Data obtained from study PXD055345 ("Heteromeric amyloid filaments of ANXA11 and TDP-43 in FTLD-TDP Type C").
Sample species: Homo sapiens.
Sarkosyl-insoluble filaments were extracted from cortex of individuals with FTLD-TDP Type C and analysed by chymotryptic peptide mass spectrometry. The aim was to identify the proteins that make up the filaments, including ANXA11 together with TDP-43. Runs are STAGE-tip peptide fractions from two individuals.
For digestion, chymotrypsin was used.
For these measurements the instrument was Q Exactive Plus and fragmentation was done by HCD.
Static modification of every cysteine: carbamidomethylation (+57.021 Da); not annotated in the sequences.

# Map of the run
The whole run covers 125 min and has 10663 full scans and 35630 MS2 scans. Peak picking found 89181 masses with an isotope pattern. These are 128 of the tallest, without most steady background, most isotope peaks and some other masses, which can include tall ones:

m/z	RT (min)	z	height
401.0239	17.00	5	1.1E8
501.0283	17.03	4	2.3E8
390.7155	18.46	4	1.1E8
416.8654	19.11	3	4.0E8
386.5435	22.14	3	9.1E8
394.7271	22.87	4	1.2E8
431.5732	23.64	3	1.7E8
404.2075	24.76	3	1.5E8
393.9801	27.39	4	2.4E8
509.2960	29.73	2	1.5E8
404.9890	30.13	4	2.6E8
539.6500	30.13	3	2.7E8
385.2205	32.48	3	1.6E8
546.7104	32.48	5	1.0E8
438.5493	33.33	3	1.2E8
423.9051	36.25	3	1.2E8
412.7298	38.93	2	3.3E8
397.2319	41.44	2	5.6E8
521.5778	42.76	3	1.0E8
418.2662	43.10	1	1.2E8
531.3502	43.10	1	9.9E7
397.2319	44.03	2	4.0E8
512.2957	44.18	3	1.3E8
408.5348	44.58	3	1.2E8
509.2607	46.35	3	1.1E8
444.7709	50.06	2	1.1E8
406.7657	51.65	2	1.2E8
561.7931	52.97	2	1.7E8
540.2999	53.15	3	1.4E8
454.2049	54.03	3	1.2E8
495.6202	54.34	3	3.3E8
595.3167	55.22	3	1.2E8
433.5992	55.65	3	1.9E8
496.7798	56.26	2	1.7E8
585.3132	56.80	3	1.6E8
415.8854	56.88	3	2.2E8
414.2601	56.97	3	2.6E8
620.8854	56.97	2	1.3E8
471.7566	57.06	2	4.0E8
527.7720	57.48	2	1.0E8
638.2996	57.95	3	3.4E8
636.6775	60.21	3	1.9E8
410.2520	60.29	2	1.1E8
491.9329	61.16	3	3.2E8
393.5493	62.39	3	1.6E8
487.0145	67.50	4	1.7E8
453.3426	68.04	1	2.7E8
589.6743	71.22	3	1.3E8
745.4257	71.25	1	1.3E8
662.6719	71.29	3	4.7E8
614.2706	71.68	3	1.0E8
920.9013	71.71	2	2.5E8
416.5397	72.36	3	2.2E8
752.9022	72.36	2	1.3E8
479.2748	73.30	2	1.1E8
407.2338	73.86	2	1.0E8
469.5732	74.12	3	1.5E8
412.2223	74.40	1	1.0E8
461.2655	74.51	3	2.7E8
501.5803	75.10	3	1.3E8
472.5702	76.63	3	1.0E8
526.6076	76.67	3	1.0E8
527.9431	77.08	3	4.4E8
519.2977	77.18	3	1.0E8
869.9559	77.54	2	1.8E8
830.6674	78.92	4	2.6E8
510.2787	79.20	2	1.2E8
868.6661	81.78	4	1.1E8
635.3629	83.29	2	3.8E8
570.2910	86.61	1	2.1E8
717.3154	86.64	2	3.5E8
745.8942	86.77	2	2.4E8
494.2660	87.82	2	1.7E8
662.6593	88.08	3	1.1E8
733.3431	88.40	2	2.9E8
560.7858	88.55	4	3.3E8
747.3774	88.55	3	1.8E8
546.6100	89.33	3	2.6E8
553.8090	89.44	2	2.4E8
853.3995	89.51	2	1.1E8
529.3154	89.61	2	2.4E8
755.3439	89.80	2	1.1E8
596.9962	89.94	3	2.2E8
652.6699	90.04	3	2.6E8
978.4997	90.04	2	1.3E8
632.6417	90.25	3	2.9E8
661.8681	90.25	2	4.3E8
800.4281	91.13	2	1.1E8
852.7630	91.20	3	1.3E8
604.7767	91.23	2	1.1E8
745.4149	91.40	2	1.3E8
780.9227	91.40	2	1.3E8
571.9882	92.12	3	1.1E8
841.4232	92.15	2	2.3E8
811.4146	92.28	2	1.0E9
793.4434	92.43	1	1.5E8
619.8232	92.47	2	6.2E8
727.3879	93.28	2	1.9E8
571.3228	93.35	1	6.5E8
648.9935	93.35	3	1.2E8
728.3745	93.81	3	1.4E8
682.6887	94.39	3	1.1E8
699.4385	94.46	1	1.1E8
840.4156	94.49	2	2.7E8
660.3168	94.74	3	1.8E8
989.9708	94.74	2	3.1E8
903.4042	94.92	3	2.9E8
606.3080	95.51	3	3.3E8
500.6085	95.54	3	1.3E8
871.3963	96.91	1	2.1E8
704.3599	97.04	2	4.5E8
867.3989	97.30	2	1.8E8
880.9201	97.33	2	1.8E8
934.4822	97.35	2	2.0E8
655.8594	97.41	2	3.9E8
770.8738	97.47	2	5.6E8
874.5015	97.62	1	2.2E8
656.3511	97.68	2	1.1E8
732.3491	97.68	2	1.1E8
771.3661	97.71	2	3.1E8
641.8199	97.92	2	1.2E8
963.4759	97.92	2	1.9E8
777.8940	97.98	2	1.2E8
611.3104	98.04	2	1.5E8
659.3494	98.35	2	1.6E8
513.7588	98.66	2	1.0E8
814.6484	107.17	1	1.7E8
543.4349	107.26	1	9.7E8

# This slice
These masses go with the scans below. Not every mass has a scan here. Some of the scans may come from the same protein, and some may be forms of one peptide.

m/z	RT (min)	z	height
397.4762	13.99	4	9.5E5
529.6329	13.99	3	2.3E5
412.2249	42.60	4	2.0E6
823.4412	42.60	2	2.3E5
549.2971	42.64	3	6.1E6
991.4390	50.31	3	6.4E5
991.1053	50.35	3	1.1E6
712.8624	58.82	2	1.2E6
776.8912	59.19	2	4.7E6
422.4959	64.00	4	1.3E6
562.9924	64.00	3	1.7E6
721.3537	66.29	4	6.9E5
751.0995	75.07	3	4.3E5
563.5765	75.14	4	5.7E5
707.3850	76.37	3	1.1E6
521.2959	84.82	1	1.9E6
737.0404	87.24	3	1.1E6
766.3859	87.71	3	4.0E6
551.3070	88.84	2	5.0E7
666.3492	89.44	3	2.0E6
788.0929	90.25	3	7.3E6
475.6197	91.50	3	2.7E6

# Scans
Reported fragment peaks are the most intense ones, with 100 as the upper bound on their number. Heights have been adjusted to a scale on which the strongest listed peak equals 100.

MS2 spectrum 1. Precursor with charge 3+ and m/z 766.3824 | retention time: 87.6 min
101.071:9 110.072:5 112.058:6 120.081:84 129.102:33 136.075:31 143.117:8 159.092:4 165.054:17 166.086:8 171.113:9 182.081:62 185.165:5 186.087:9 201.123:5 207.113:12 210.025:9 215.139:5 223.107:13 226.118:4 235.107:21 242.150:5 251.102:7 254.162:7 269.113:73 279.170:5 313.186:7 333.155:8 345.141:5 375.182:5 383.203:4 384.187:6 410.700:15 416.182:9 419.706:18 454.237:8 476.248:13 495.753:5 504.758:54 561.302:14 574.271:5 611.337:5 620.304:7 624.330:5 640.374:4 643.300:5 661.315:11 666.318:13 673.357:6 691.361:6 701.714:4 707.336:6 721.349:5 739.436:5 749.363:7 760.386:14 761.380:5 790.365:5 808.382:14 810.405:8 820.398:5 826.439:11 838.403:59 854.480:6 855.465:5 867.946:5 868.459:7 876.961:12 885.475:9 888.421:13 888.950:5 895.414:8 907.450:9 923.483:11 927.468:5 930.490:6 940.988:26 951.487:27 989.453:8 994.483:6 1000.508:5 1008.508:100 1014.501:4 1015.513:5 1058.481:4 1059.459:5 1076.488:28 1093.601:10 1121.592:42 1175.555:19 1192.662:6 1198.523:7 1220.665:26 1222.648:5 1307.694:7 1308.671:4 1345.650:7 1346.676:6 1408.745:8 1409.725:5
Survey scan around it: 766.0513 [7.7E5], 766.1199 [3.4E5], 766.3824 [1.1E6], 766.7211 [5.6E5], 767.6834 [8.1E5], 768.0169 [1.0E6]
Peak labels:
| m/z | ion |
|---|---|
| 182.081 | y1 |
| 269.113 | y2 |
| 416.182 | y3 |
| 989.453 | y8 |
| 1076.488 | y9 |
| 1175.555 | y10 |
| 1345.650 | y12 |
| 254.162 | b2 |
| 383.203 | b3 |
| 454.237 | b4 |
| 666.318 | b6 |
| 384.187 | b7(2+) |
| 838.403 | b8 |
| 419.706 | b8(2+) |
| 951.487 | b9 |
| 476.248 | b9(2+) |
| 1008.508 | b10 |
| 504.758 | b10(2+) |
| 1121.592 | b11 |
| 561.302 | b11(2+) |
| 1220.665 | b12 |
| 1307.694 | b13 |
| 1408.745 | b14 |
| 826.439 | b16(2+) |
| 876.961 | b17(2+) |
| 940.988 | b18(2+) |
| 251.102 | y2-18 |
| 1058.481 | y9-18 |
| 1059.459 | y9-17 |
| 749.363 | b7-18 |
| 375.182 | b7-18(2+) |
| 820.398 | b8-18 |
| 410.700 | b8-18(2+) |
| 495.753 | b10-18(2+) |
| 867.946 | b17-18(2+) |
| 810.405 | a8 |
| 1093.601 | a11 |
| 1192.662 | a12 |
| 143.117 | LG-28 internal |
| 171.113 | LG internal |
| 207.113 | FS-28 internal |
| 235.107 | FS internal |
| 242.150 | ALG internal |
| 345.141 | DTQ internal |
| 101.071 | immonium Q |
| 120.081 | immonium F |
| 136.075 | immonium Y |
Likeliest peptide: RPEAPDTALGIVSTKDTQFSY picked at isotope +1
Reliability: 0.90
Source protein: Immunoglobulin superfamily member 8 (IGSF8, Q969P0)

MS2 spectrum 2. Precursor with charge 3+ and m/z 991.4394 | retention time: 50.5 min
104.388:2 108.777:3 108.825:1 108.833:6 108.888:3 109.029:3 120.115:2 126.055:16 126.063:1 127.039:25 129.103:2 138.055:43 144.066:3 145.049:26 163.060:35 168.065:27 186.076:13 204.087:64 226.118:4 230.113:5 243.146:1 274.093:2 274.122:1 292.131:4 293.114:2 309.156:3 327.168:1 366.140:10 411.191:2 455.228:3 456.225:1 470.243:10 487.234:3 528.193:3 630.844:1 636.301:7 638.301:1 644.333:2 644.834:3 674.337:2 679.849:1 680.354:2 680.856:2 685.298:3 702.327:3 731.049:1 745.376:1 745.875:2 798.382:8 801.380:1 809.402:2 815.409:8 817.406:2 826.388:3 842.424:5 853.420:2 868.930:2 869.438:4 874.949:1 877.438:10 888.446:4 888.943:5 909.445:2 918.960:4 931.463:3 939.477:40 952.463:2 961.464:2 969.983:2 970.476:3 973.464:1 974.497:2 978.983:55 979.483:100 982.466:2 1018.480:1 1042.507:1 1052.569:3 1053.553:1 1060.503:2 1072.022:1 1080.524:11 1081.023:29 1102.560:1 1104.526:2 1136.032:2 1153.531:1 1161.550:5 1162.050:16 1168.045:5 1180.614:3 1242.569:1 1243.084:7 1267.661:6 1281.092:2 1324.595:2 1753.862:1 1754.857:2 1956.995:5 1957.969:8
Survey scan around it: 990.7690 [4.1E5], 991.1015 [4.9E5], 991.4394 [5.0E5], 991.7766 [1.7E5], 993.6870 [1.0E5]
Peak labels:
| m/z | ion |
|---|---|
| 309.156 | y5(2+) |
| 674.337 | y6 |
| 745.376 | y7 |
| 842.424 | y8 |
| 939.477 | y9 |
| 470.243 | y9(2+) |
| 1052.569 | y10 |
| 1180.614 | y12 |
| 1267.661 | y13 |
| 274.122 | b2 |
| 487.234 | b4 |
| 702.327 | b7 |
| 815.409 | b8 |
| 685.298 | b7-17 |
| 798.382 | b8-17 |
| 138.055 | HexNAc fragment |
| 144.066 | HexNAc fragment |
| 168.065 | HexNAc-2H2O |
| 186.076 | HexNAc-H2O |
| 204.087 | HexNAc |
| 366.140 | HexHexNAc |
| 528.193 | Hex2HexNAc |
| 877.438 | Y0(2+) |
| 978.983 | Y1(2+) |
| 1080.524 | Y2(2+) |
| 1161.550 | Y3(2+) |
| 1242.569 | Y4(2+) |
| 1753.862 | Y0 |
| 1956.995 | Y1 |
| 226.118 | PAG internal |
| 979.483 | Y1(2+)+i |
| 1081.023 | Y2(2+)+i |
| 1162.050 | Y3(2+)+i |
| 1754.857 | Y0+i |
Likeliest peptide: LCN(+1216.42)VSGALPPAGRHAAY picked at isotope +2
Reliability: 0.90
Source protein: Immunoglobulin superfamily member 8 (IGSF8, Q969P0)

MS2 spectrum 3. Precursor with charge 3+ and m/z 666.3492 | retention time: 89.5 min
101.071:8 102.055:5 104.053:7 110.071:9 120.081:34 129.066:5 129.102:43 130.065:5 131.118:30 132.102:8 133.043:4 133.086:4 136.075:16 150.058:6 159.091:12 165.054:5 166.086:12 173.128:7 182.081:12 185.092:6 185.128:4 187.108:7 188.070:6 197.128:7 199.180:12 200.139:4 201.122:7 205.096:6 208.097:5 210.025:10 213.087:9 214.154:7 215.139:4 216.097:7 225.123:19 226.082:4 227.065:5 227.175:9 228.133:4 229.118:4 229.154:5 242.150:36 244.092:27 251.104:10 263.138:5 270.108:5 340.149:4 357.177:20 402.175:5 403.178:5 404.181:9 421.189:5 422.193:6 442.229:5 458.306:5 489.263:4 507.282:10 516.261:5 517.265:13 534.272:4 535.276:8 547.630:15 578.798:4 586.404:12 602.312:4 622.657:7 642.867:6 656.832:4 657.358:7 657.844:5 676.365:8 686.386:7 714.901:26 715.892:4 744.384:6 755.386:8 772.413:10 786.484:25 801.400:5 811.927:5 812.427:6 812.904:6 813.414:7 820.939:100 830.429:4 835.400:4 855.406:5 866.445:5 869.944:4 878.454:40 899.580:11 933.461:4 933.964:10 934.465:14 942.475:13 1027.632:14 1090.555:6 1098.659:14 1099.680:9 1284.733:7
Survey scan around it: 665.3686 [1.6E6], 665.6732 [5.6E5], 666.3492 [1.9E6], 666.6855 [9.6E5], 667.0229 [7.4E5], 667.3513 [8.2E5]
Peak labels:
| m/z | ion |
|---|---|
| 132.102 | y1 |
| 458.306 | y4 |
| 586.404 | y5 |
| 786.484 | y7 |
| 899.580 | y8 |
| 1027.632 | y9 |
| 1098.659 | y10 |
| 1284.733 | y11 |
| 642.867 | y11(2+) |
| 686.386 | y12(2+) |
| 714.901 | y13(2+) |
| 772.413 | y14(2+) |
| 820.939 | y15(2+) |
| 547.630 | y15(3+) |
| 878.454 | y16(2+) |
| 942.475 | y17(2+) |
| 242.150 | b2 |
| 357.177 | b3 |
| 933.461 | b17(2+) |
| 811.927 | y15-18(2+) |
| 812.427 | y15-17(2+) |
| 869.944 | y16-17(2+) |
| 933.964 | y17-17(2+) |
| 225.123 | b2-17 |
| 340.149 | b3-17 |
| 214.154 | a2 |
| 185.092 | DP-28 internal |
| 185.128 | IA internal |
| 213.087 | DP internal |
| 216.097 | QD-28 internal |
| 244.092 | QD internal |
| 270.108 | PDG internal |
| 402.175 | GSWA internal |
| 442.229 | QIAE internal |
| 101.071 | immonium Q |
| 102.055 | immonium E |
| 159.091 | immonium W |
| 934.465 | y17-17(2+)+i |
Likeliest peptide: IQDPDGSWAQIAEKRAVL
Reliability: 0.99
Source protein: Immunoglobulin superfamily member 8 (IGSF8, Q969P0)

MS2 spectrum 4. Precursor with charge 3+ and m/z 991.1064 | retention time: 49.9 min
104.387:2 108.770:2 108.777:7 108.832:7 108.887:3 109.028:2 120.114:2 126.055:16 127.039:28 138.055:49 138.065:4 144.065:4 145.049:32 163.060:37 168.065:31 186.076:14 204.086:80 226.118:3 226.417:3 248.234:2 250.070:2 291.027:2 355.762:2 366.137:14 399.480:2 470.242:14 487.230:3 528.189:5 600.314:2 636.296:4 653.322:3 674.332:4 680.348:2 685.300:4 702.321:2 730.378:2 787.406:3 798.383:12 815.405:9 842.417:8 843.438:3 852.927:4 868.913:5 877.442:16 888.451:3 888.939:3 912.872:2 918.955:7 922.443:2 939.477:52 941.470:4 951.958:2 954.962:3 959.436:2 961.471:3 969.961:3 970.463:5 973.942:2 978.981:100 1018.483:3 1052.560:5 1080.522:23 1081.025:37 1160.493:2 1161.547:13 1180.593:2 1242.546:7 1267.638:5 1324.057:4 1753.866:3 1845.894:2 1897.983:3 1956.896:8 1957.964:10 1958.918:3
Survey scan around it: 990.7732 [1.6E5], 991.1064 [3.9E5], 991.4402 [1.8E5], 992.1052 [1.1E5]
Peak labels:
| m/z | ion |
|---|---|
| 674.332 | y6 |
| 842.417 | y8 |
| 939.477 | y9 |
| 470.242 | y9(2+) |
| 1052.560 | y10 |
| 1267.638 | y13 |
| 487.230 | b4 |
| 702.321 | b7 |
| 815.405 | b8 |
| 922.443 | y9-17 |
| 685.300 | b7-17 |
| 798.383 | b8-17 |
| 787.406 | a8 |
| 138.055 | HexNAc fragment |
| 144.065 | HexNAc fragment |
| 168.065 | HexNAc-2H2O |
| 186.076 | HexNAc-H2O |
| 204.086 | HexNAc |
| 366.137 | HexHexNAc |
| 528.189 | Hex2HexNAc |
| 877.442 | Y0(2+) |
| 978.981 | Y1(2+) |
| 1080.522 | Y2(2+) |
| 1161.547 | Y3(2+) |
| 1753.866 | Y0 |
| 226.118 | PAG internal |
| 1081.025 | Y2(2+)+i |
Likeliest peptide: LCN(+1216.42)VSGALPPAGRHAAY picked at isotope +1
Reliability: 0.90
Source protein: Immunoglobulin superfamily member 8 (IGSF8, Q969P0)

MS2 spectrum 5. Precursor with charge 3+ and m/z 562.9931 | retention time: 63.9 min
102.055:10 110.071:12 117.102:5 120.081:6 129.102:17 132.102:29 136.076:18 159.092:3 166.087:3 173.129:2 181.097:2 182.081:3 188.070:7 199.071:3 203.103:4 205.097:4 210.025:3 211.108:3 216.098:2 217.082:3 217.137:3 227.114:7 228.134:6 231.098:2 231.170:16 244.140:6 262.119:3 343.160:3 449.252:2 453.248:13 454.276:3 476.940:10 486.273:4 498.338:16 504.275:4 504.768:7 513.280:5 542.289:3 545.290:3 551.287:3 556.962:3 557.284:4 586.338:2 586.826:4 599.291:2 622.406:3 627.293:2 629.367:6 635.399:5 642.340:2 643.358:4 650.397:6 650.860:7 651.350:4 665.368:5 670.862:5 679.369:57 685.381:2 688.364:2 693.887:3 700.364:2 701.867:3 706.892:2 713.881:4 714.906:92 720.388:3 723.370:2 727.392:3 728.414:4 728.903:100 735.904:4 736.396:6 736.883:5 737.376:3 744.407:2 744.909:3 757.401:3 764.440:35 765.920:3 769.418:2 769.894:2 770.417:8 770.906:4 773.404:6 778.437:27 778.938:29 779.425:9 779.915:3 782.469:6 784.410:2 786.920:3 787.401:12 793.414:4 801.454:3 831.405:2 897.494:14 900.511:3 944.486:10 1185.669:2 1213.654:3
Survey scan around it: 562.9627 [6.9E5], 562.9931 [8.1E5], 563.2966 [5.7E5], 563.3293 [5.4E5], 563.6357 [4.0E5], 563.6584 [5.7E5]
Peak labels:
| m/z | ion |
|---|---|
| 132.102 | y1 |
| 231.170 | y2 |
| 900.511 | y8 |
| 244.140 | b2 |
| 454.276 | b4 |
| 650.397 | b6 |
| 586.338 | b10(2+) |
| 650.860 | b11(2+) |
| 679.369 | b12(2+) |
| 728.903 | b13(2+) |
| 778.437 | b14(2+) |
| 227.114 | b2-17 |
| 642.340 | b11-17(2+) |
| 670.862 | b12-17(2+) |
| 720.388 | b13-17(2+) |
| 622.406 | a6 |
| 102.055 | immonium E |
| 110.071 | immonium H |
| 778.938 | b14(2+)+i |
Likeliest peptide: SRPLPVHVREEGVVL
Reliability: 0.99
Source protein: Immunoglobulin superfamily member 8 (IGSF8, Q969P0)

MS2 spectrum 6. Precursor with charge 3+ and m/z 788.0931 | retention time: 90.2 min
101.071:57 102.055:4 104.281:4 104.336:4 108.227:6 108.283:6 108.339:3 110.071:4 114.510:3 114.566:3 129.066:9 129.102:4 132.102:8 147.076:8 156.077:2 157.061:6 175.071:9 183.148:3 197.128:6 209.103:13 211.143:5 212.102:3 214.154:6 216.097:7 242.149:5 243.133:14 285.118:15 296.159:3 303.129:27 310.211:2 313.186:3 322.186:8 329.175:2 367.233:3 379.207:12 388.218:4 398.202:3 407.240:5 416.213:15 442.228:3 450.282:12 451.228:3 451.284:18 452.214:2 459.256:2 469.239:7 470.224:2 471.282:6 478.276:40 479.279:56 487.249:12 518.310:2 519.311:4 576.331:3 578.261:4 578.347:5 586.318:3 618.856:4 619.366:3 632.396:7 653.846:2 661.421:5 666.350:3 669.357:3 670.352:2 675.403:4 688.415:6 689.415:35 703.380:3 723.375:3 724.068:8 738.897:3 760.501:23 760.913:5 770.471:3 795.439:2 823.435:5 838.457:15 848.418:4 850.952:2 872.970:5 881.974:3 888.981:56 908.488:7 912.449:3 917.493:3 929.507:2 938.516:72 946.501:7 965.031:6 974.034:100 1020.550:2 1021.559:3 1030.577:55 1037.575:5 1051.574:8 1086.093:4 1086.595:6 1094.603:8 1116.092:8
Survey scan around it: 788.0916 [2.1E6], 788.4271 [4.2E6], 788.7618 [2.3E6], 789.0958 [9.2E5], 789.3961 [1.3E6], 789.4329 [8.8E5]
Peak labels:
| m/z | ion |
|---|---|
| 132.102 | y1 |
| 471.282 | y4 |
| 618.856 | y11(2+) |
| 838.457 | y16(2+) |
| 888.981 | y17(2+) |
| 938.516 | y18(2+) |
| 974.034 | y19(2+) |
| 1030.577 | y20(2+) |
| 1094.603 | y21(2+) |
| 175.071 | b2 |
| 303.129 | b3 |
| 416.213 | b4 |
| 487.249 | b5 |
| 586.318 | b6 |
| 881.974 | b18(2+) |
| 946.501 | b19(2+) |
| 1051.574 | b21(2+) |
| 1116.092 | b22(2+) |
| 243.133 | y2-18 |
| 703.380 | y13-17(2+) |
| 929.507 | y18-18(2+) |
| 965.031 | y19-18(2+) |
| 1086.093 | y21-17(2+) |
| 157.061 | b2-18 |
| 285.118 | b3-18 |
| 398.202 | b4-18 |
| 469.239 | b5-18 |
| 470.224 | b5-17 |
| 669.357 | b7-18 |
| 872.970 | b18-18(2+) |
| 147.076 | a2 |
| 388.218 | a4 |
| 459.256 | a5 |
| 183.148 | PL-28 internal |
| 211.143 | PL internal |
| 212.102 | GPG internal |
| 214.154 | QL-28 internal |
| 216.097 | SQ internal |
| 242.149 | QL internal |
| 313.186 | QLA internal |
| 101.071 | immonium Q |
| 102.055 | immonium E |
| 1086.595 | y21-17(2+)+i |
Likeliest peptide: SSQLAVTVGPGERRIGPGEPLEL
Reliability: 0.99
Source protein: Immunoglobulin superfamily member 8 (IGSF8, Q969P0)

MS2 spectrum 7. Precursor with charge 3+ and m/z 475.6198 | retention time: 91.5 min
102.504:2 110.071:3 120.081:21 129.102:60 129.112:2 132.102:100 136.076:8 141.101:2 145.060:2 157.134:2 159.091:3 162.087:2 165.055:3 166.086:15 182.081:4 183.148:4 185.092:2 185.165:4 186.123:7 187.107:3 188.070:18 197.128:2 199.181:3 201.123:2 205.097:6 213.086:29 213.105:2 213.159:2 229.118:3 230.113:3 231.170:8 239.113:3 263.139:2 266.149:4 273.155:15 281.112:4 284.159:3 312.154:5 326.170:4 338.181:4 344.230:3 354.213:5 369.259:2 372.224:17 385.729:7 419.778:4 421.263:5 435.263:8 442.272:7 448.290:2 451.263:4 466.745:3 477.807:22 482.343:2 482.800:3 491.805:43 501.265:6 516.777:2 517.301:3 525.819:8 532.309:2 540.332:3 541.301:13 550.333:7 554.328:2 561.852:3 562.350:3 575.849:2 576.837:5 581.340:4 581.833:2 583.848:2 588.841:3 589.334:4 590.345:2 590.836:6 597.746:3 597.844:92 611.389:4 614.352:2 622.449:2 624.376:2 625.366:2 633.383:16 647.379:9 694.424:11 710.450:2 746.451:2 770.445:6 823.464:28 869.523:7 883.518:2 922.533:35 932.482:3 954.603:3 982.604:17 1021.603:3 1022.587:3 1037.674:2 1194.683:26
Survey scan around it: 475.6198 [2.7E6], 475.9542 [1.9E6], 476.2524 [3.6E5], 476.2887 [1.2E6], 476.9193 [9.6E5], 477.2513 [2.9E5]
Peak labels:
| m/z | ion |
|---|---|
| 132.102 | y1 |
| 231.170 | y2 |
| 145.060 | b2 |
| 273.155 | b3 |
| 372.224 | b4 |
| 501.265 | b5 |
| 614.352 | b6 |
| 770.445 | b7 |
| 385.729 | b7(2+) |
| 869.523 | b8 |
| 435.263 | b8(2+) |
| 982.604 | b9 |
| 491.805 | b9(2+) |
| 540.332 | b10(2+) |
| 1194.683 | b11 |
| 597.844 | b11(2+) |
| 647.379 | b12(2+) |
| 213.159 | y2-18 |
| 354.213 | b4-18 |
| 482.800 | b9-18(2+) |
| 588.841 | b11-18(2+) |
| 589.334 | b11-17(2+) |
| 344.230 | a4 |
| 954.603 | a9 |
| 185.092 | PD-28 internal |
| 186.123 | GK internal |
| 201.123 | VE-28 internal |
| 213.086 | PD internal |
| 229.118 | VE internal |
| 312.154 | PDV internal |
| 326.170 | LPD internal |
| 369.259 | LRV internal |
| 482.343 | LRVL internal |
| 129.112 | immonium R |
Likeliest peptide: SGKVELRVLPDVL
Reliability: 0.99
Source protein: Immunoglobulin superfamily member 8 (IGSF8, Q969P0)

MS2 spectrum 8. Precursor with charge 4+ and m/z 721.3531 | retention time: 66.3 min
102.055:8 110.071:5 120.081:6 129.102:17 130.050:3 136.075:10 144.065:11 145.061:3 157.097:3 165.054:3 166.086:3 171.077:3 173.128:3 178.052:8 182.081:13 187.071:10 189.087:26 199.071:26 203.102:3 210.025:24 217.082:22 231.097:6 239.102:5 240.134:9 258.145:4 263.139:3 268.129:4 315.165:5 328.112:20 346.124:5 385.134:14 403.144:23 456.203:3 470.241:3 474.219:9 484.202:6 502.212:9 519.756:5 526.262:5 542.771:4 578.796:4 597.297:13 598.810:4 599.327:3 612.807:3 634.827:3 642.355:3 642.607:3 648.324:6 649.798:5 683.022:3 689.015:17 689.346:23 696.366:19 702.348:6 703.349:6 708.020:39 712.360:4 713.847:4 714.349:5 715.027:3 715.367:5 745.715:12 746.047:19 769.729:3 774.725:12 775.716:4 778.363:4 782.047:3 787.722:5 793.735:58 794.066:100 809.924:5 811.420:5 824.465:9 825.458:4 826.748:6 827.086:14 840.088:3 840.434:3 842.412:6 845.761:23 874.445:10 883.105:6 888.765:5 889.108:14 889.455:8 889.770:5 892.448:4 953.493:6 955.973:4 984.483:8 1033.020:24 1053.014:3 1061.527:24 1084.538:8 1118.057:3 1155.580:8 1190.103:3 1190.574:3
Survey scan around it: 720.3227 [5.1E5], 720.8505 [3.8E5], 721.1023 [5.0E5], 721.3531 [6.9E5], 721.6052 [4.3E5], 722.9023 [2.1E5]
Peak labels:
| m/z | ion |
|---|---|
| 182.081 | y1 |
| 526.262 | y4 |
| 597.297 | y5 |
| 696.366 | y6 |
| 824.465 | y7 |
| 953.493 | y8 |
| 1084.538 | y9 |
| 542.771 | y9(2+) |
| 1155.580 | y10 |
| 634.827 | y11(2+) |
| 809.924 | y14(2+) |
| 874.445 | y15(2+) |
| 955.973 | y16(2+) |
| 984.483 | y17(2+) |
| 1033.020 | y18(2+) |
| 689.015 | y18(3+) |
| 1061.527 | y19(2+) |
| 708.020 | y19(3+) |
| 1118.057 | y20(2+) |
| 745.715 | y20(3+) |
| 774.725 | y21(3+) |
| 1190.103 | y22(2+) |
| 793.735 | y22(3+) |
| 826.748 | y23(3+) |
| 845.761 | y24(3+) |
| 888.765 | y25(3+) |
| 217.082 | b2 |
| 346.124 | b3 |
| 403.144 | b4 |
| 502.212 | b5 |
| 1053.014 | y19-17(2+) |
| 199.071 | b2-18 |
| 328.112 | b3-18 |
| 385.134 | b4-18 |
| 484.202 | b5-18 |
| 189.087 | a2 |
| 474.219 | a5 |
| 129.102 | GV-28 internal |
| 145.061 | GS internal |
| 157.097 | GV internal |
| 187.071 | EG internal |
| 203.102 | TE-28 internal |
| 231.097 | TE internal |
| 240.134 | EK-18 internal |
| 258.145 | EK internal |
| 315.165 | GSLG internal |
| 102.055 | immonium E |
| 110.071 | immonium H |
| 136.075 | immonium Y |
| 689.346 | y18(3+)+i |
| 746.047 | y20(3+)+i |
| 794.066 | y22(3+)+i |
| 827.086 | y23(3+)+i |
| 889.108 | y25(3+)+i |
Likeliest peptide: DTEGVGSLGPGYEGRHIAMEKVASRTY picked at isotope +2
Reliability: 0.99
Source protein: Immunoglobulin superfamily member 8 (IGSF8, Q969P0)

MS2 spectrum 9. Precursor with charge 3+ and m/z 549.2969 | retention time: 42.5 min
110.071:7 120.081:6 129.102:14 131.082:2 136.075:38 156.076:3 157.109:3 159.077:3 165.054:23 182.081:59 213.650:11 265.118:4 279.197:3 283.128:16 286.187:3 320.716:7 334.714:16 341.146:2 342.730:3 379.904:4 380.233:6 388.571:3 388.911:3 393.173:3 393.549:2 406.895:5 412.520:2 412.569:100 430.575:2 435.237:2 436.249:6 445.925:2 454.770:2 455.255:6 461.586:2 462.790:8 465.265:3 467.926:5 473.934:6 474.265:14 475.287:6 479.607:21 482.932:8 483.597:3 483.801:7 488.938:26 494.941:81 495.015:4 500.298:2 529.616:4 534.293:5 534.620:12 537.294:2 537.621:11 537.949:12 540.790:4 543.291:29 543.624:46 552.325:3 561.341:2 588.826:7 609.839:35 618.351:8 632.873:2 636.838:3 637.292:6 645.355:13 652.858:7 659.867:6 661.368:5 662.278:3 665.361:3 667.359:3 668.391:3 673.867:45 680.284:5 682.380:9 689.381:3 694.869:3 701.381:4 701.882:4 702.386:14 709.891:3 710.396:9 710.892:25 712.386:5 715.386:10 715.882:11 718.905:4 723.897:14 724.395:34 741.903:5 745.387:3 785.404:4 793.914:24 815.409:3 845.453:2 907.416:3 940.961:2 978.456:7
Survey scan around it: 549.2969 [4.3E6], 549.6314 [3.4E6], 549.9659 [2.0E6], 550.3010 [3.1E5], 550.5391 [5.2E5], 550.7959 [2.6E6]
Peak labels:
| m/z | ion |
|---|---|
| 182.081 | y1 |
| 283.128 | y2 |
| 680.284 | y7 |
| 978.456 | y10 |
| 745.387 | y14(2+) |
| 213.650 | b3(2+) |
| 334.714 | b5(2+) |
| 483.801 | b8(2+) |
| 618.351 | b11(2+) |
| 682.380 | b13(2+) |
| 265.118 | y2-18 |
| 393.173 | y4-18 |
| 662.278 | y7-18 |
| 475.287 | b8-17(2+) |
| 552.325 | b10-17(2+) |
| 609.839 | b11-17(2+) |
| 645.355 | b12-17(2+) |
| 673.867 | b13-17(2+) |
| 723.897 | b14-18(2+) |
| 724.395 | b14-17(2+) |
| 543.291 | precursor-18(3+) |
| 543.624 | precursor-17(3+) |
| 341.146 | PGDA internal |
| 136.075 | immonium Y |
Likeliest peptide: RLRLEAARPGDAGTY
Reliability: 0.99
Source protein: Immunoglobulin superfamily member 8 (IGSF8, Q969P0)

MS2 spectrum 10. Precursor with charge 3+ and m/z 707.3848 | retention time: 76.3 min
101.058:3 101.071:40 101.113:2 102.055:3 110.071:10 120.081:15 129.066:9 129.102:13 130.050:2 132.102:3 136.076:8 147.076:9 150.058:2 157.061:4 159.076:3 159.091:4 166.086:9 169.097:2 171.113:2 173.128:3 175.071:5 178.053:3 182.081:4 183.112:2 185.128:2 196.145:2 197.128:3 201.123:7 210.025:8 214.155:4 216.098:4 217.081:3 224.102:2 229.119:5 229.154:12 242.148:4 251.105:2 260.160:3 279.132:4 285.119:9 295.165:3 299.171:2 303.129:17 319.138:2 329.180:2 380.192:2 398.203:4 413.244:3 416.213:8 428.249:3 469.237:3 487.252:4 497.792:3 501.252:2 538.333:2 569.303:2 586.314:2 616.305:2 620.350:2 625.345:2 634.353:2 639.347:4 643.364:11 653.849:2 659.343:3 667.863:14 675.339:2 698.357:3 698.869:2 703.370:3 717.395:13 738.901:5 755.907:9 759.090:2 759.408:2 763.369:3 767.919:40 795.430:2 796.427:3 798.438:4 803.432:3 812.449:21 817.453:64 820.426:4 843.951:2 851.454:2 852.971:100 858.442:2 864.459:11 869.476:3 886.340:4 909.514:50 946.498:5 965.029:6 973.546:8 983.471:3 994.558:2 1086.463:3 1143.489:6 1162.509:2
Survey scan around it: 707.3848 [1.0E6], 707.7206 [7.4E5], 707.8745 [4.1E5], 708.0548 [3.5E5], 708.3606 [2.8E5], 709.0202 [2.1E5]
Against scan 6, this peptide measures about 242.12 Da lighter. The peaks in common include that scan's b2, b3, b4, b5, b6, b19(2+) and y1. Shifted by that mass, divided by the ion's charge: that scan's y4 to 229.154 (y2 here), y11(2+) to 497.792 (y9(2+) here), y16(2+) to 717.395 (y14(2+) here), y17(2+) to 767.919 (y15(2+) here), y18(2+) to 817.453 (y16(2+) here).
Peak labels:
| m/z | ion |
|---|---|
| 132.102 | y1 |
| 229.154 | y2 |
| 497.792 | y9(2+) |
| 639.347 | y12(2+) |
| 667.863 | y13(2+) |
| 717.395 | y14(2+) |
| 767.919 | y15(2+) |
| 817.453 | y16(2+) |
| 852.971 | y17(2+) |
| 909.514 | y18(2+) |
| 973.546 | y19(2+) |
| 175.071 | b2 |
| 303.129 | b3 |
| 416.213 | b4 |
| 487.252 | b5 |
| 586.314 | b6 |
| 946.498 | b19(2+) |
| 659.343 | y13-17(2+) |
| 759.408 | y15-17(2+) |
| 965.029 | y19-17(2+) |
| 157.061 | b2-18 |
| 285.119 | b3-18 |
| 398.203 | b4-18 |
| 469.237 | b5-18 |
| 796.427 | b16-17(2+) |
| 147.076 | a2 |
| 171.113 | AV internal |
| 173.128 | VT-28 internal |
| 183.112 | VT-18 internal |
| 185.128 | LA internal |
| 201.123 | VT internal |
| 214.155 | QL-28 internal |
| 216.098 | SQ internal |
| 242.148 | QL internal |
| 329.180 | SQL internal |
| 101.071 | immonium Q |
| 102.055 | immonium E |
Likeliest peptide: SSQLAVTVGPGERRIGPGEPL
Reliability: 0.99
Source protein: Immunoglobulin superfamily member 8 (IGSF8, Q969P0)

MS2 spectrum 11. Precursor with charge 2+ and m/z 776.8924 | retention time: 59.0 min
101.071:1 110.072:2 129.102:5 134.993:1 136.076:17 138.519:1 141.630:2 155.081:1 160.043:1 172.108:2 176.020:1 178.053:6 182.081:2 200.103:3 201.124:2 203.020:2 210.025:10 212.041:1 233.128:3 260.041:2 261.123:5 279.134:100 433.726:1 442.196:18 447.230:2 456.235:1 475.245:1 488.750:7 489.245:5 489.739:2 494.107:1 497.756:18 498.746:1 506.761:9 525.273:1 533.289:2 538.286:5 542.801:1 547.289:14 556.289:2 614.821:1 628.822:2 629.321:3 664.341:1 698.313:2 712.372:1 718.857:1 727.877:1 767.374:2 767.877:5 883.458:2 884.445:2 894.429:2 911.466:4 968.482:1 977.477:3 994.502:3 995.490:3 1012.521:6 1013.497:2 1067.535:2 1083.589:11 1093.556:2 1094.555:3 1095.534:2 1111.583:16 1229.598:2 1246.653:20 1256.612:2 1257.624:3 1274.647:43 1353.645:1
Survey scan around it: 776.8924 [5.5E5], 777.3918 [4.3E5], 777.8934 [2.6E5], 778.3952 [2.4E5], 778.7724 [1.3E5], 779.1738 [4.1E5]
Peak labels:
| m/z | ion |
|---|---|
| 182.081 | y1 |
| 279.134 | y2 |
| 442.196 | y3 |
| 200.103 | b2 |
| 911.466 | b10 |
| 456.235 | b10(2+) |
| 1012.521 | b11 |
| 506.761 | b11(2+) |
| 1111.583 | b12 |
| 1274.647 | b13 |
| 261.123 | y2-18 |
| 698.313 | b8-17 |
| 447.230 | b10-18(2+) |
| 994.502 | b11-18 |
| 995.490 | b11-17 |
| 497.756 | b11-18(2+) |
| 1094.555 | b12-17 |
| 547.289 | b12-18(2+) |
| 1257.624 | b13-17 |
| 628.822 | b13-18(2+) |
| 101.071 | a1 |
| 172.108 | a2 |
| 1083.589 | a12 |
| 1246.653 | a13 |
| 767.877 | precursor-18(2+) |
| 155.081 | GP internal |
| 201.124 | VT internal |
| 136.076 | immonium Y |
| 629.321 | b13-18(2+)+i |
Likeliest peptide: QAGSARSGPVTVYPY
Reliability: 0.90
Source protein: Immunoglobulin superfamily member 8 (IGSF8, Q969P0)

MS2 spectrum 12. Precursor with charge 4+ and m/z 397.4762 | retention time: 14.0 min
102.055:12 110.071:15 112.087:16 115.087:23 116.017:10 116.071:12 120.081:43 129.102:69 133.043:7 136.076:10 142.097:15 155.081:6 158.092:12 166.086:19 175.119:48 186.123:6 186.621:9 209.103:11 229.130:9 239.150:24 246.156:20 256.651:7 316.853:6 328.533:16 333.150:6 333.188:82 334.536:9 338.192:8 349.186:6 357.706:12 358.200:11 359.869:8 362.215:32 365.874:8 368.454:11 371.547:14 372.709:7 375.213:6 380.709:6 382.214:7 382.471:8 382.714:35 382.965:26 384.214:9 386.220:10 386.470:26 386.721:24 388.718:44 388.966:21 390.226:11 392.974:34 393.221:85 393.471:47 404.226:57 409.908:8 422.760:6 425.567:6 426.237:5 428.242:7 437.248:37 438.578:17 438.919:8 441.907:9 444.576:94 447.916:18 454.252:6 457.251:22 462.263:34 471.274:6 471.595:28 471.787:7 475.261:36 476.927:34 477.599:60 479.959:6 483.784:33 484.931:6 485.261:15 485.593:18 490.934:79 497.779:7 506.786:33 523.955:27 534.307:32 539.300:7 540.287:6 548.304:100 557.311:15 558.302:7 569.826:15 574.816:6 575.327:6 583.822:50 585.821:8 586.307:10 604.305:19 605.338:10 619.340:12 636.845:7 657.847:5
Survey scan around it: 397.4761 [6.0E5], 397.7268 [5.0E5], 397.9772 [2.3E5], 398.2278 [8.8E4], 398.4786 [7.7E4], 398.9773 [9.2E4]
Peak labels:
| m/z | ion |
|---|---|
| 175.119 | y1 |
| 246.156 | y2 |
| 333.188 | y3 |
| 404.226 | y4 |
| 475.261 | y5 |
| 604.305 | y6 |
| 380.709 | y7(2+) |
| 437.248 | y8(2+) |
| 425.567 | y12(3+) |
| 444.576 | y13(3+) |
| 372.709 | y14(4+) |
| 457.251 | b5 |
| 229.130 | b5(2+) |
| 558.302 | b6 |
| 357.706 | b7(2+) |
| 328.533 | b9(3+) |
| 371.547 | b10(3+) |
| 447.916 | b13(3+) |
| 471.595 | b14(3+) |
| 158.092 | y1-17 |
| 428.242 | y8-18(2+) |
| 506.786 | y9-17(2+) |
| 557.311 | y10-17(2+) |
| 585.821 | y11-17(2+) |
| 657.847 | y13-17(2+) |
| 239.150 | b2-17 |
| 120.081 | b2-17(2+) |
| 540.287 | b6-18 |
| 483.784 | b9-17(2+) |
| 548.304 | b10-17(2+) |
| 583.822 | b11-17(2+) |
| 619.340 | b12-17(2+) |
| 392.974 | precursor-18(4+) |
| 393.221 | precursor-17(4+) |
| 102.055 | immonium E |
| 112.087 | immonium R-17 |
| 393.471 | precursor-17(4+)+i |
Likeliest peptide: VRGSGTRLREAASAR
Reliability: 0.99
Source protein: Immunoglobulin superfamily member 8 (IGSF8, Q969P0)

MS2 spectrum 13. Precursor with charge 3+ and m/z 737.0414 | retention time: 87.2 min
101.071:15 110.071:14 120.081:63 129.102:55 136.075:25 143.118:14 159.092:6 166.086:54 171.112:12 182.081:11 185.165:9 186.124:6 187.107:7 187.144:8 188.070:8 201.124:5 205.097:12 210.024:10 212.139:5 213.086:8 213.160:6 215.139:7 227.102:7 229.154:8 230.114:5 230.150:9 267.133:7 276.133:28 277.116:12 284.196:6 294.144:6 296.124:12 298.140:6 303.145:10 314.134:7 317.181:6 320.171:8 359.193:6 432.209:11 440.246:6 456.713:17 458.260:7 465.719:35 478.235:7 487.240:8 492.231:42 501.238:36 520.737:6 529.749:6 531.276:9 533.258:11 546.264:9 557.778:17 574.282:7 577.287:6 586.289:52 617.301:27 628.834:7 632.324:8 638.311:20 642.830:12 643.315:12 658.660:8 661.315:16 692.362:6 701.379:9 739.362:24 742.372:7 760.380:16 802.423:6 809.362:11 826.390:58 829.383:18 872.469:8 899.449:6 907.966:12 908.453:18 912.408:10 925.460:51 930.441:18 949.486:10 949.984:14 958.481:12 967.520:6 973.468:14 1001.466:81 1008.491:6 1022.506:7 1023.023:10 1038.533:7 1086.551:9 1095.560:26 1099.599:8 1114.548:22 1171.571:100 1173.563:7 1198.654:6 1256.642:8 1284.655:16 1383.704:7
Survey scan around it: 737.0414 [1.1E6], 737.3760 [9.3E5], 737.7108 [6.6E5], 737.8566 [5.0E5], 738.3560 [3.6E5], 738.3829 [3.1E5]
Peak labels:
| m/z | ion |
|---|---|
| 166.086 | y1 |
| 294.144 | y2 |
| 638.311 | y5 |
| 739.362 | y6 |
| 826.390 | y7 |
| 925.460 | y8 |
| 1038.533 | y9 |
| 1095.560 | y10 |
| 320.171 | b2 |
| 546.264 | b4 |
| 617.301 | b5 |
| 829.383 | b7 |
| 465.719 | b8(2+) |
| 1001.466 | b9 |
| 501.238 | b9(2+) |
| 1114.548 | b10 |
| 557.778 | b10(2+) |
| 1171.571 | b11 |
| 586.289 | b11(2+) |
| 1284.655 | b12 |
| 642.830 | b12(2+) |
| 692.362 | b13(2+) |
| 907.966 | b17(2+) |
| 958.481 | b18(2+) |
| 276.133 | y2-18 |
| 277.116 | y2-17 |
| 809.362 | y7-17 |
| 303.145 | b2-17 |
| 456.713 | b8-18(2+) |
| 492.231 | b9-18(2+) |
| 577.287 | b11-18(2+) |
| 899.449 | b17-17(2+) |
| 949.486 | b18-18(2+) |
| 949.984 | b18-17(2+) |
| 973.468 | a9 |
| 1086.551 | a10 |
| 143.118 | LG-28 internal |
| 171.112 | LG internal |
| 185.165 | IV-28 internal |
| 187.107 | VS internal |
| 212.139 | TK-18 internal |
| 213.086 | PD internal |
| 213.160 | IV internal |
| 227.102 | PE internal |
| 230.114 | TQ internal |
| 230.150 | TK internal |
| 284.196 | LGI internal |
| 296.124 | PDT-18 internal |
| 298.140 | PEA internal |
| 314.134 | PDT internal |
| 317.181 | STK internal |
| 432.209 | STKD internal |
| 101.071 | immonium Q |
| 120.081 | immonium F |
| 136.075 | immonium Y |
Likeliest peptide: YRPEAPDTALGIVSTKDTQF
Reliability: 0.99
Source protein: Immunoglobulin superfamily member 8 (IGSF8, Q969P0)

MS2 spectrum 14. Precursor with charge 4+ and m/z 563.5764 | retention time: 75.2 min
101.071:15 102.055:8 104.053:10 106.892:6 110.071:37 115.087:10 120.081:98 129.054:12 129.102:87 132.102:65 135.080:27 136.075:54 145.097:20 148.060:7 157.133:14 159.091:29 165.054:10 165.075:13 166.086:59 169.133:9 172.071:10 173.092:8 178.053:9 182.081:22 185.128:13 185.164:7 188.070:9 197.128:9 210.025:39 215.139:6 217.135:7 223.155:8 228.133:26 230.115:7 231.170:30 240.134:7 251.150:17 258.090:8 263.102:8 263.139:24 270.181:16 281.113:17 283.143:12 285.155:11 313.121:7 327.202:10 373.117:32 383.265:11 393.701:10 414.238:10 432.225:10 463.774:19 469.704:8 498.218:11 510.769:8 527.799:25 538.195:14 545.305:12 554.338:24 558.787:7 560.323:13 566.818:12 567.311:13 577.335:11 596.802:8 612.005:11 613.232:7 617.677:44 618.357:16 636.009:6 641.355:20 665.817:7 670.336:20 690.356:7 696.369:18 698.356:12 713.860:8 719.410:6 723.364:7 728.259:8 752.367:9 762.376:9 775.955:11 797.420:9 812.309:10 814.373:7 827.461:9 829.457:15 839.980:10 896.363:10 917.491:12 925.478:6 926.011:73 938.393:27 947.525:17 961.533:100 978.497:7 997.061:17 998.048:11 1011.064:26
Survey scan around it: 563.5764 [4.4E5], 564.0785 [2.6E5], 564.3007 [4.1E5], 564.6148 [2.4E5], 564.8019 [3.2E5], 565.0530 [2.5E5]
Peak labels:
| m/z | ion |
|---|---|
| 132.102 | y1 |
| 231.170 | y2 |
| 827.461 | b8 |
| 414.238 | b8(2+) |
| 463.774 | b9(2+) |
| 527.799 | b10(2+) |
| 577.335 | b11(2+) |
| 641.355 | b12(2+) |
| 719.410 | b13(2+) |
| 775.955 | b14(2+) |
| 839.980 | b15(2+) |
| 560.323 | b15(3+) |
| 926.011 | b17(2+) |
| 617.677 | b17(3+) |
| 961.533 | b18(2+) |
| 1011.064 | b19(2+) |
| 383.265 | y4-18 |
| 797.420 | y15-17(2+) |
| 917.491 | b17-17(2+) |
| 228.133 | VAG internal |
| 270.181 | VVA internal |
| 327.202 | VQV internal |
| 101.071 | immonium Q |
| 102.055 | immonium E |
Likeliest peptide: KSRVVAGEVQVQRLQGDAVVL
Reliability: 0.99
Source protein: Immunoglobulin superfamily member 8 (IGSF8, Q969P0)

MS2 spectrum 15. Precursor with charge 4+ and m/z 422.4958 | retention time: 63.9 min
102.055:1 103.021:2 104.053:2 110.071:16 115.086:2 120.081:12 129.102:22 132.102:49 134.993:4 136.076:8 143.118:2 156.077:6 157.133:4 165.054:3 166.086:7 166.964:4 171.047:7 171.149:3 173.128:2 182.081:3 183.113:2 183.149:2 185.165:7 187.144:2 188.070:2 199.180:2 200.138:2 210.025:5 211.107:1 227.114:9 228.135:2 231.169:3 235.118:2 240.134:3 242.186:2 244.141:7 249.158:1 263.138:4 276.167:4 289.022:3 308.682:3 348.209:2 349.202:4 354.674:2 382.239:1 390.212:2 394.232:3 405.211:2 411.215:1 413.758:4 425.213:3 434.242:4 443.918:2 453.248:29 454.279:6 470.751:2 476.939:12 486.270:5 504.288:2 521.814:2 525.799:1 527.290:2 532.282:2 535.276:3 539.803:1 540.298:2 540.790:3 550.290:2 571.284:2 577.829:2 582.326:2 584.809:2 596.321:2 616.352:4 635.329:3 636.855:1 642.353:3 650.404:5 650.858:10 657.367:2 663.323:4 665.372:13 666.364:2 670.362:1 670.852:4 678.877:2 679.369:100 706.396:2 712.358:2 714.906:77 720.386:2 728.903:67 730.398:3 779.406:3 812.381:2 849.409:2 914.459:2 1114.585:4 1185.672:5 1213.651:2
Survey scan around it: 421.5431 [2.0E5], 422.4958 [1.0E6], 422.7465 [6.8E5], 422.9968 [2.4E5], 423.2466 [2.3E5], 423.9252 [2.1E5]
The same neutral mass as scan 5, in a different charge state and at about the same time. Shared peaks include scan 5's b2, b4, b11(2+), b12(2+), b13(2+), y1 and y2.
Peak labels:
| m/z | ion |
|---|---|
| 132.102 | y1 |
| 231.169 | y2 |
| 244.141 | b2 |
| 454.279 | b4 |
| 276.167 | b5(2+) |
| 394.232 | b7(2+) |
| 521.814 | b9(2+) |
| 348.209 | b9(3+) |
| 650.858 | b11(2+) |
| 434.242 | b11(3+) |
| 679.369 | b12(2+) |
| 453.248 | b12(3+) |
| 728.903 | b13(2+) |
| 486.270 | b13(3+) |
| 665.372 | y12-17(2+) |
| 227.114 | b2-17 |
| 577.829 | b10-17(2+) |
| 670.362 | b12-18(2+) |
| 670.852 | b12-17(2+) |
| 720.386 | b13-17(2+) |
| 102.055 | immonium E |
| 110.071 | immonium H |
Likeliest peptide: SRPLPVHVREEGVVL
Reliability: 0.99
Source protein: Immunoglobulin superfamily member 8 (IGSF8, Q969P0)

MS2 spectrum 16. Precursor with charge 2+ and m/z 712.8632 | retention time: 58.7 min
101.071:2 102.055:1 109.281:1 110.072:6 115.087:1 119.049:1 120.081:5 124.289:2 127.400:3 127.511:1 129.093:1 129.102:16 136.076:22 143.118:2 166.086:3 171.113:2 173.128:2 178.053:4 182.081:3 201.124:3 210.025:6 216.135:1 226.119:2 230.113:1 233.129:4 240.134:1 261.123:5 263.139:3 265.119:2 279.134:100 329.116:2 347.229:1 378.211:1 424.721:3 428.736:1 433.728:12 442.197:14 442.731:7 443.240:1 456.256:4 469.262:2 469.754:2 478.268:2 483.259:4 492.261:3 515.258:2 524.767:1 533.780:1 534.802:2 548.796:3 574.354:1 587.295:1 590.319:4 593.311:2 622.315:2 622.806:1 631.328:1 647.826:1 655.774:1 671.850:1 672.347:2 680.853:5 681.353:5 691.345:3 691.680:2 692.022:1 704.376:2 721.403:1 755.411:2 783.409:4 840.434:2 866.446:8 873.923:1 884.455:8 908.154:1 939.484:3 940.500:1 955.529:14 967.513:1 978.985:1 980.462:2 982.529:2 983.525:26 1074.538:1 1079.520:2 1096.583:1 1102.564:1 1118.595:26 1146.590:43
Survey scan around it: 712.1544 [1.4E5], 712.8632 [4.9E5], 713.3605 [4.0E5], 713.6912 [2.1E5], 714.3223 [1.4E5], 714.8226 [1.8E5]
Compared with scan 11, the neutral mass is about 128.06 Da lighter. Shared peaks include scan 11's y1, y2 and y3. Shifted by that mass, divided by the ion's charge: scan 11's b10 to 783.409 (b9 here), b11 to 884.455 (b10 here), b11(2+) to 442.731 (b10(2+) here), b12 to 983.525 (b11 here), b13 to 1146.590 (b12 here).
Peak labels:
| m/z | ion |
|---|---|
| 182.081 | y1 |
| 279.134 | y2 |
| 442.197 | y3 |
| 443.240 | b5 |
| 587.295 | b7 |
| 783.409 | b9 |
| 884.455 | b10 |
| 442.731 | b10(2+) |
| 983.525 | b11 |
| 492.261 | b11(2+) |
| 1146.590 | b12 |
| 261.123 | y2-18 |
| 866.446 | b10-18 |
| 433.728 | b10-18(2+) |
| 483.259 | b11-18(2+) |
| 101.071 | a2 |
| 755.411 | a9 |
| 955.529 | a11 |
| 1118.595 | a12 |
| 173.128 | VT-28 internal |
| 201.124 | VT internal |
| 263.139 | VY internal |
| 136.076 | immonium Y |
Likeliest peptide: AGSARSGPVTVYPY
Reliability: 0.99
Source protein: Immunoglobulin superfamily member 8 (IGSF8, Q969P0)

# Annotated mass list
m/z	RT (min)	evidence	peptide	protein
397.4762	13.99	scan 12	VRGSGTRLREAASAR	IGSF8
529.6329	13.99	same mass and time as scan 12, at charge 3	VRGSGTRLREAASAR	IGSF8
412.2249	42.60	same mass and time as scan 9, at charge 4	RLRLEAARPGDAGTY	IGSF8
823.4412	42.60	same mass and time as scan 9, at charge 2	RLRLEAARPGDAGTY	IGSF8
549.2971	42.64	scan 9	RLRLEAARPGDAGTY	IGSF8
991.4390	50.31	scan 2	LCN(+1216.42)VSGALPPAGRHAAY picked at isotope +2	IGSF8
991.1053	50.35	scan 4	LCN(+1216.42)VSGALPPAGRHAAY picked at isotope +1	IGSF8
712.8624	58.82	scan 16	AGSARSGPVTVYPY	IGSF8
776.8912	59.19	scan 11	QAGSARSGPVTVYPY	IGSF8
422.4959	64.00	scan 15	SRPLPVHVREEGVVL	IGSF8
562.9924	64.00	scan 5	SRPLPVHVREEGVVL	IGSF8
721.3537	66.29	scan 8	DTEGVGSLGPGYEGRHIAMEKVASRTY picked at isotope +2	IGSF8
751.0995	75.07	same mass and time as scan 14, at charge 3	KSRVVAGEVQVQRLQGDAVVL	IGSF8
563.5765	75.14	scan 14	KSRVVAGEVQVQRLQGDAVVL	IGSF8
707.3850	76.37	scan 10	SSQLAVTVGPGERRIGPGEPL	IGSF8
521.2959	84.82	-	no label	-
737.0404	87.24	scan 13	YRPEAPDTALGIVSTKDTQF	IGSF8
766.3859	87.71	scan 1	RPEAPDTALGIVSTKDTQFSY picked at isotope +1	IGSF8
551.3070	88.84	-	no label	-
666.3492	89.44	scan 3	IQDPDGSWAQIAEKRAVL	IGSF8
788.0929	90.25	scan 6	SSQLAVTVGPGERRIGPGEPLEL	IGSF8
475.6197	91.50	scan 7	SGKVELRVLPDVL	IGSF8

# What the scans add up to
- Scans 1, 2, 3, 4, 5, 6, 7, 8, 9, 10, 11, 12, 13, 14, 15 and 16: 14 peptides of Immunoglobulin superfamily member 8 (IGSF8, Q969P0). These scans cover residues 67-88, 92-112, 141-153, 276-293, 302-341, 363-404, 412-441 and 559-573 of its 613 residues.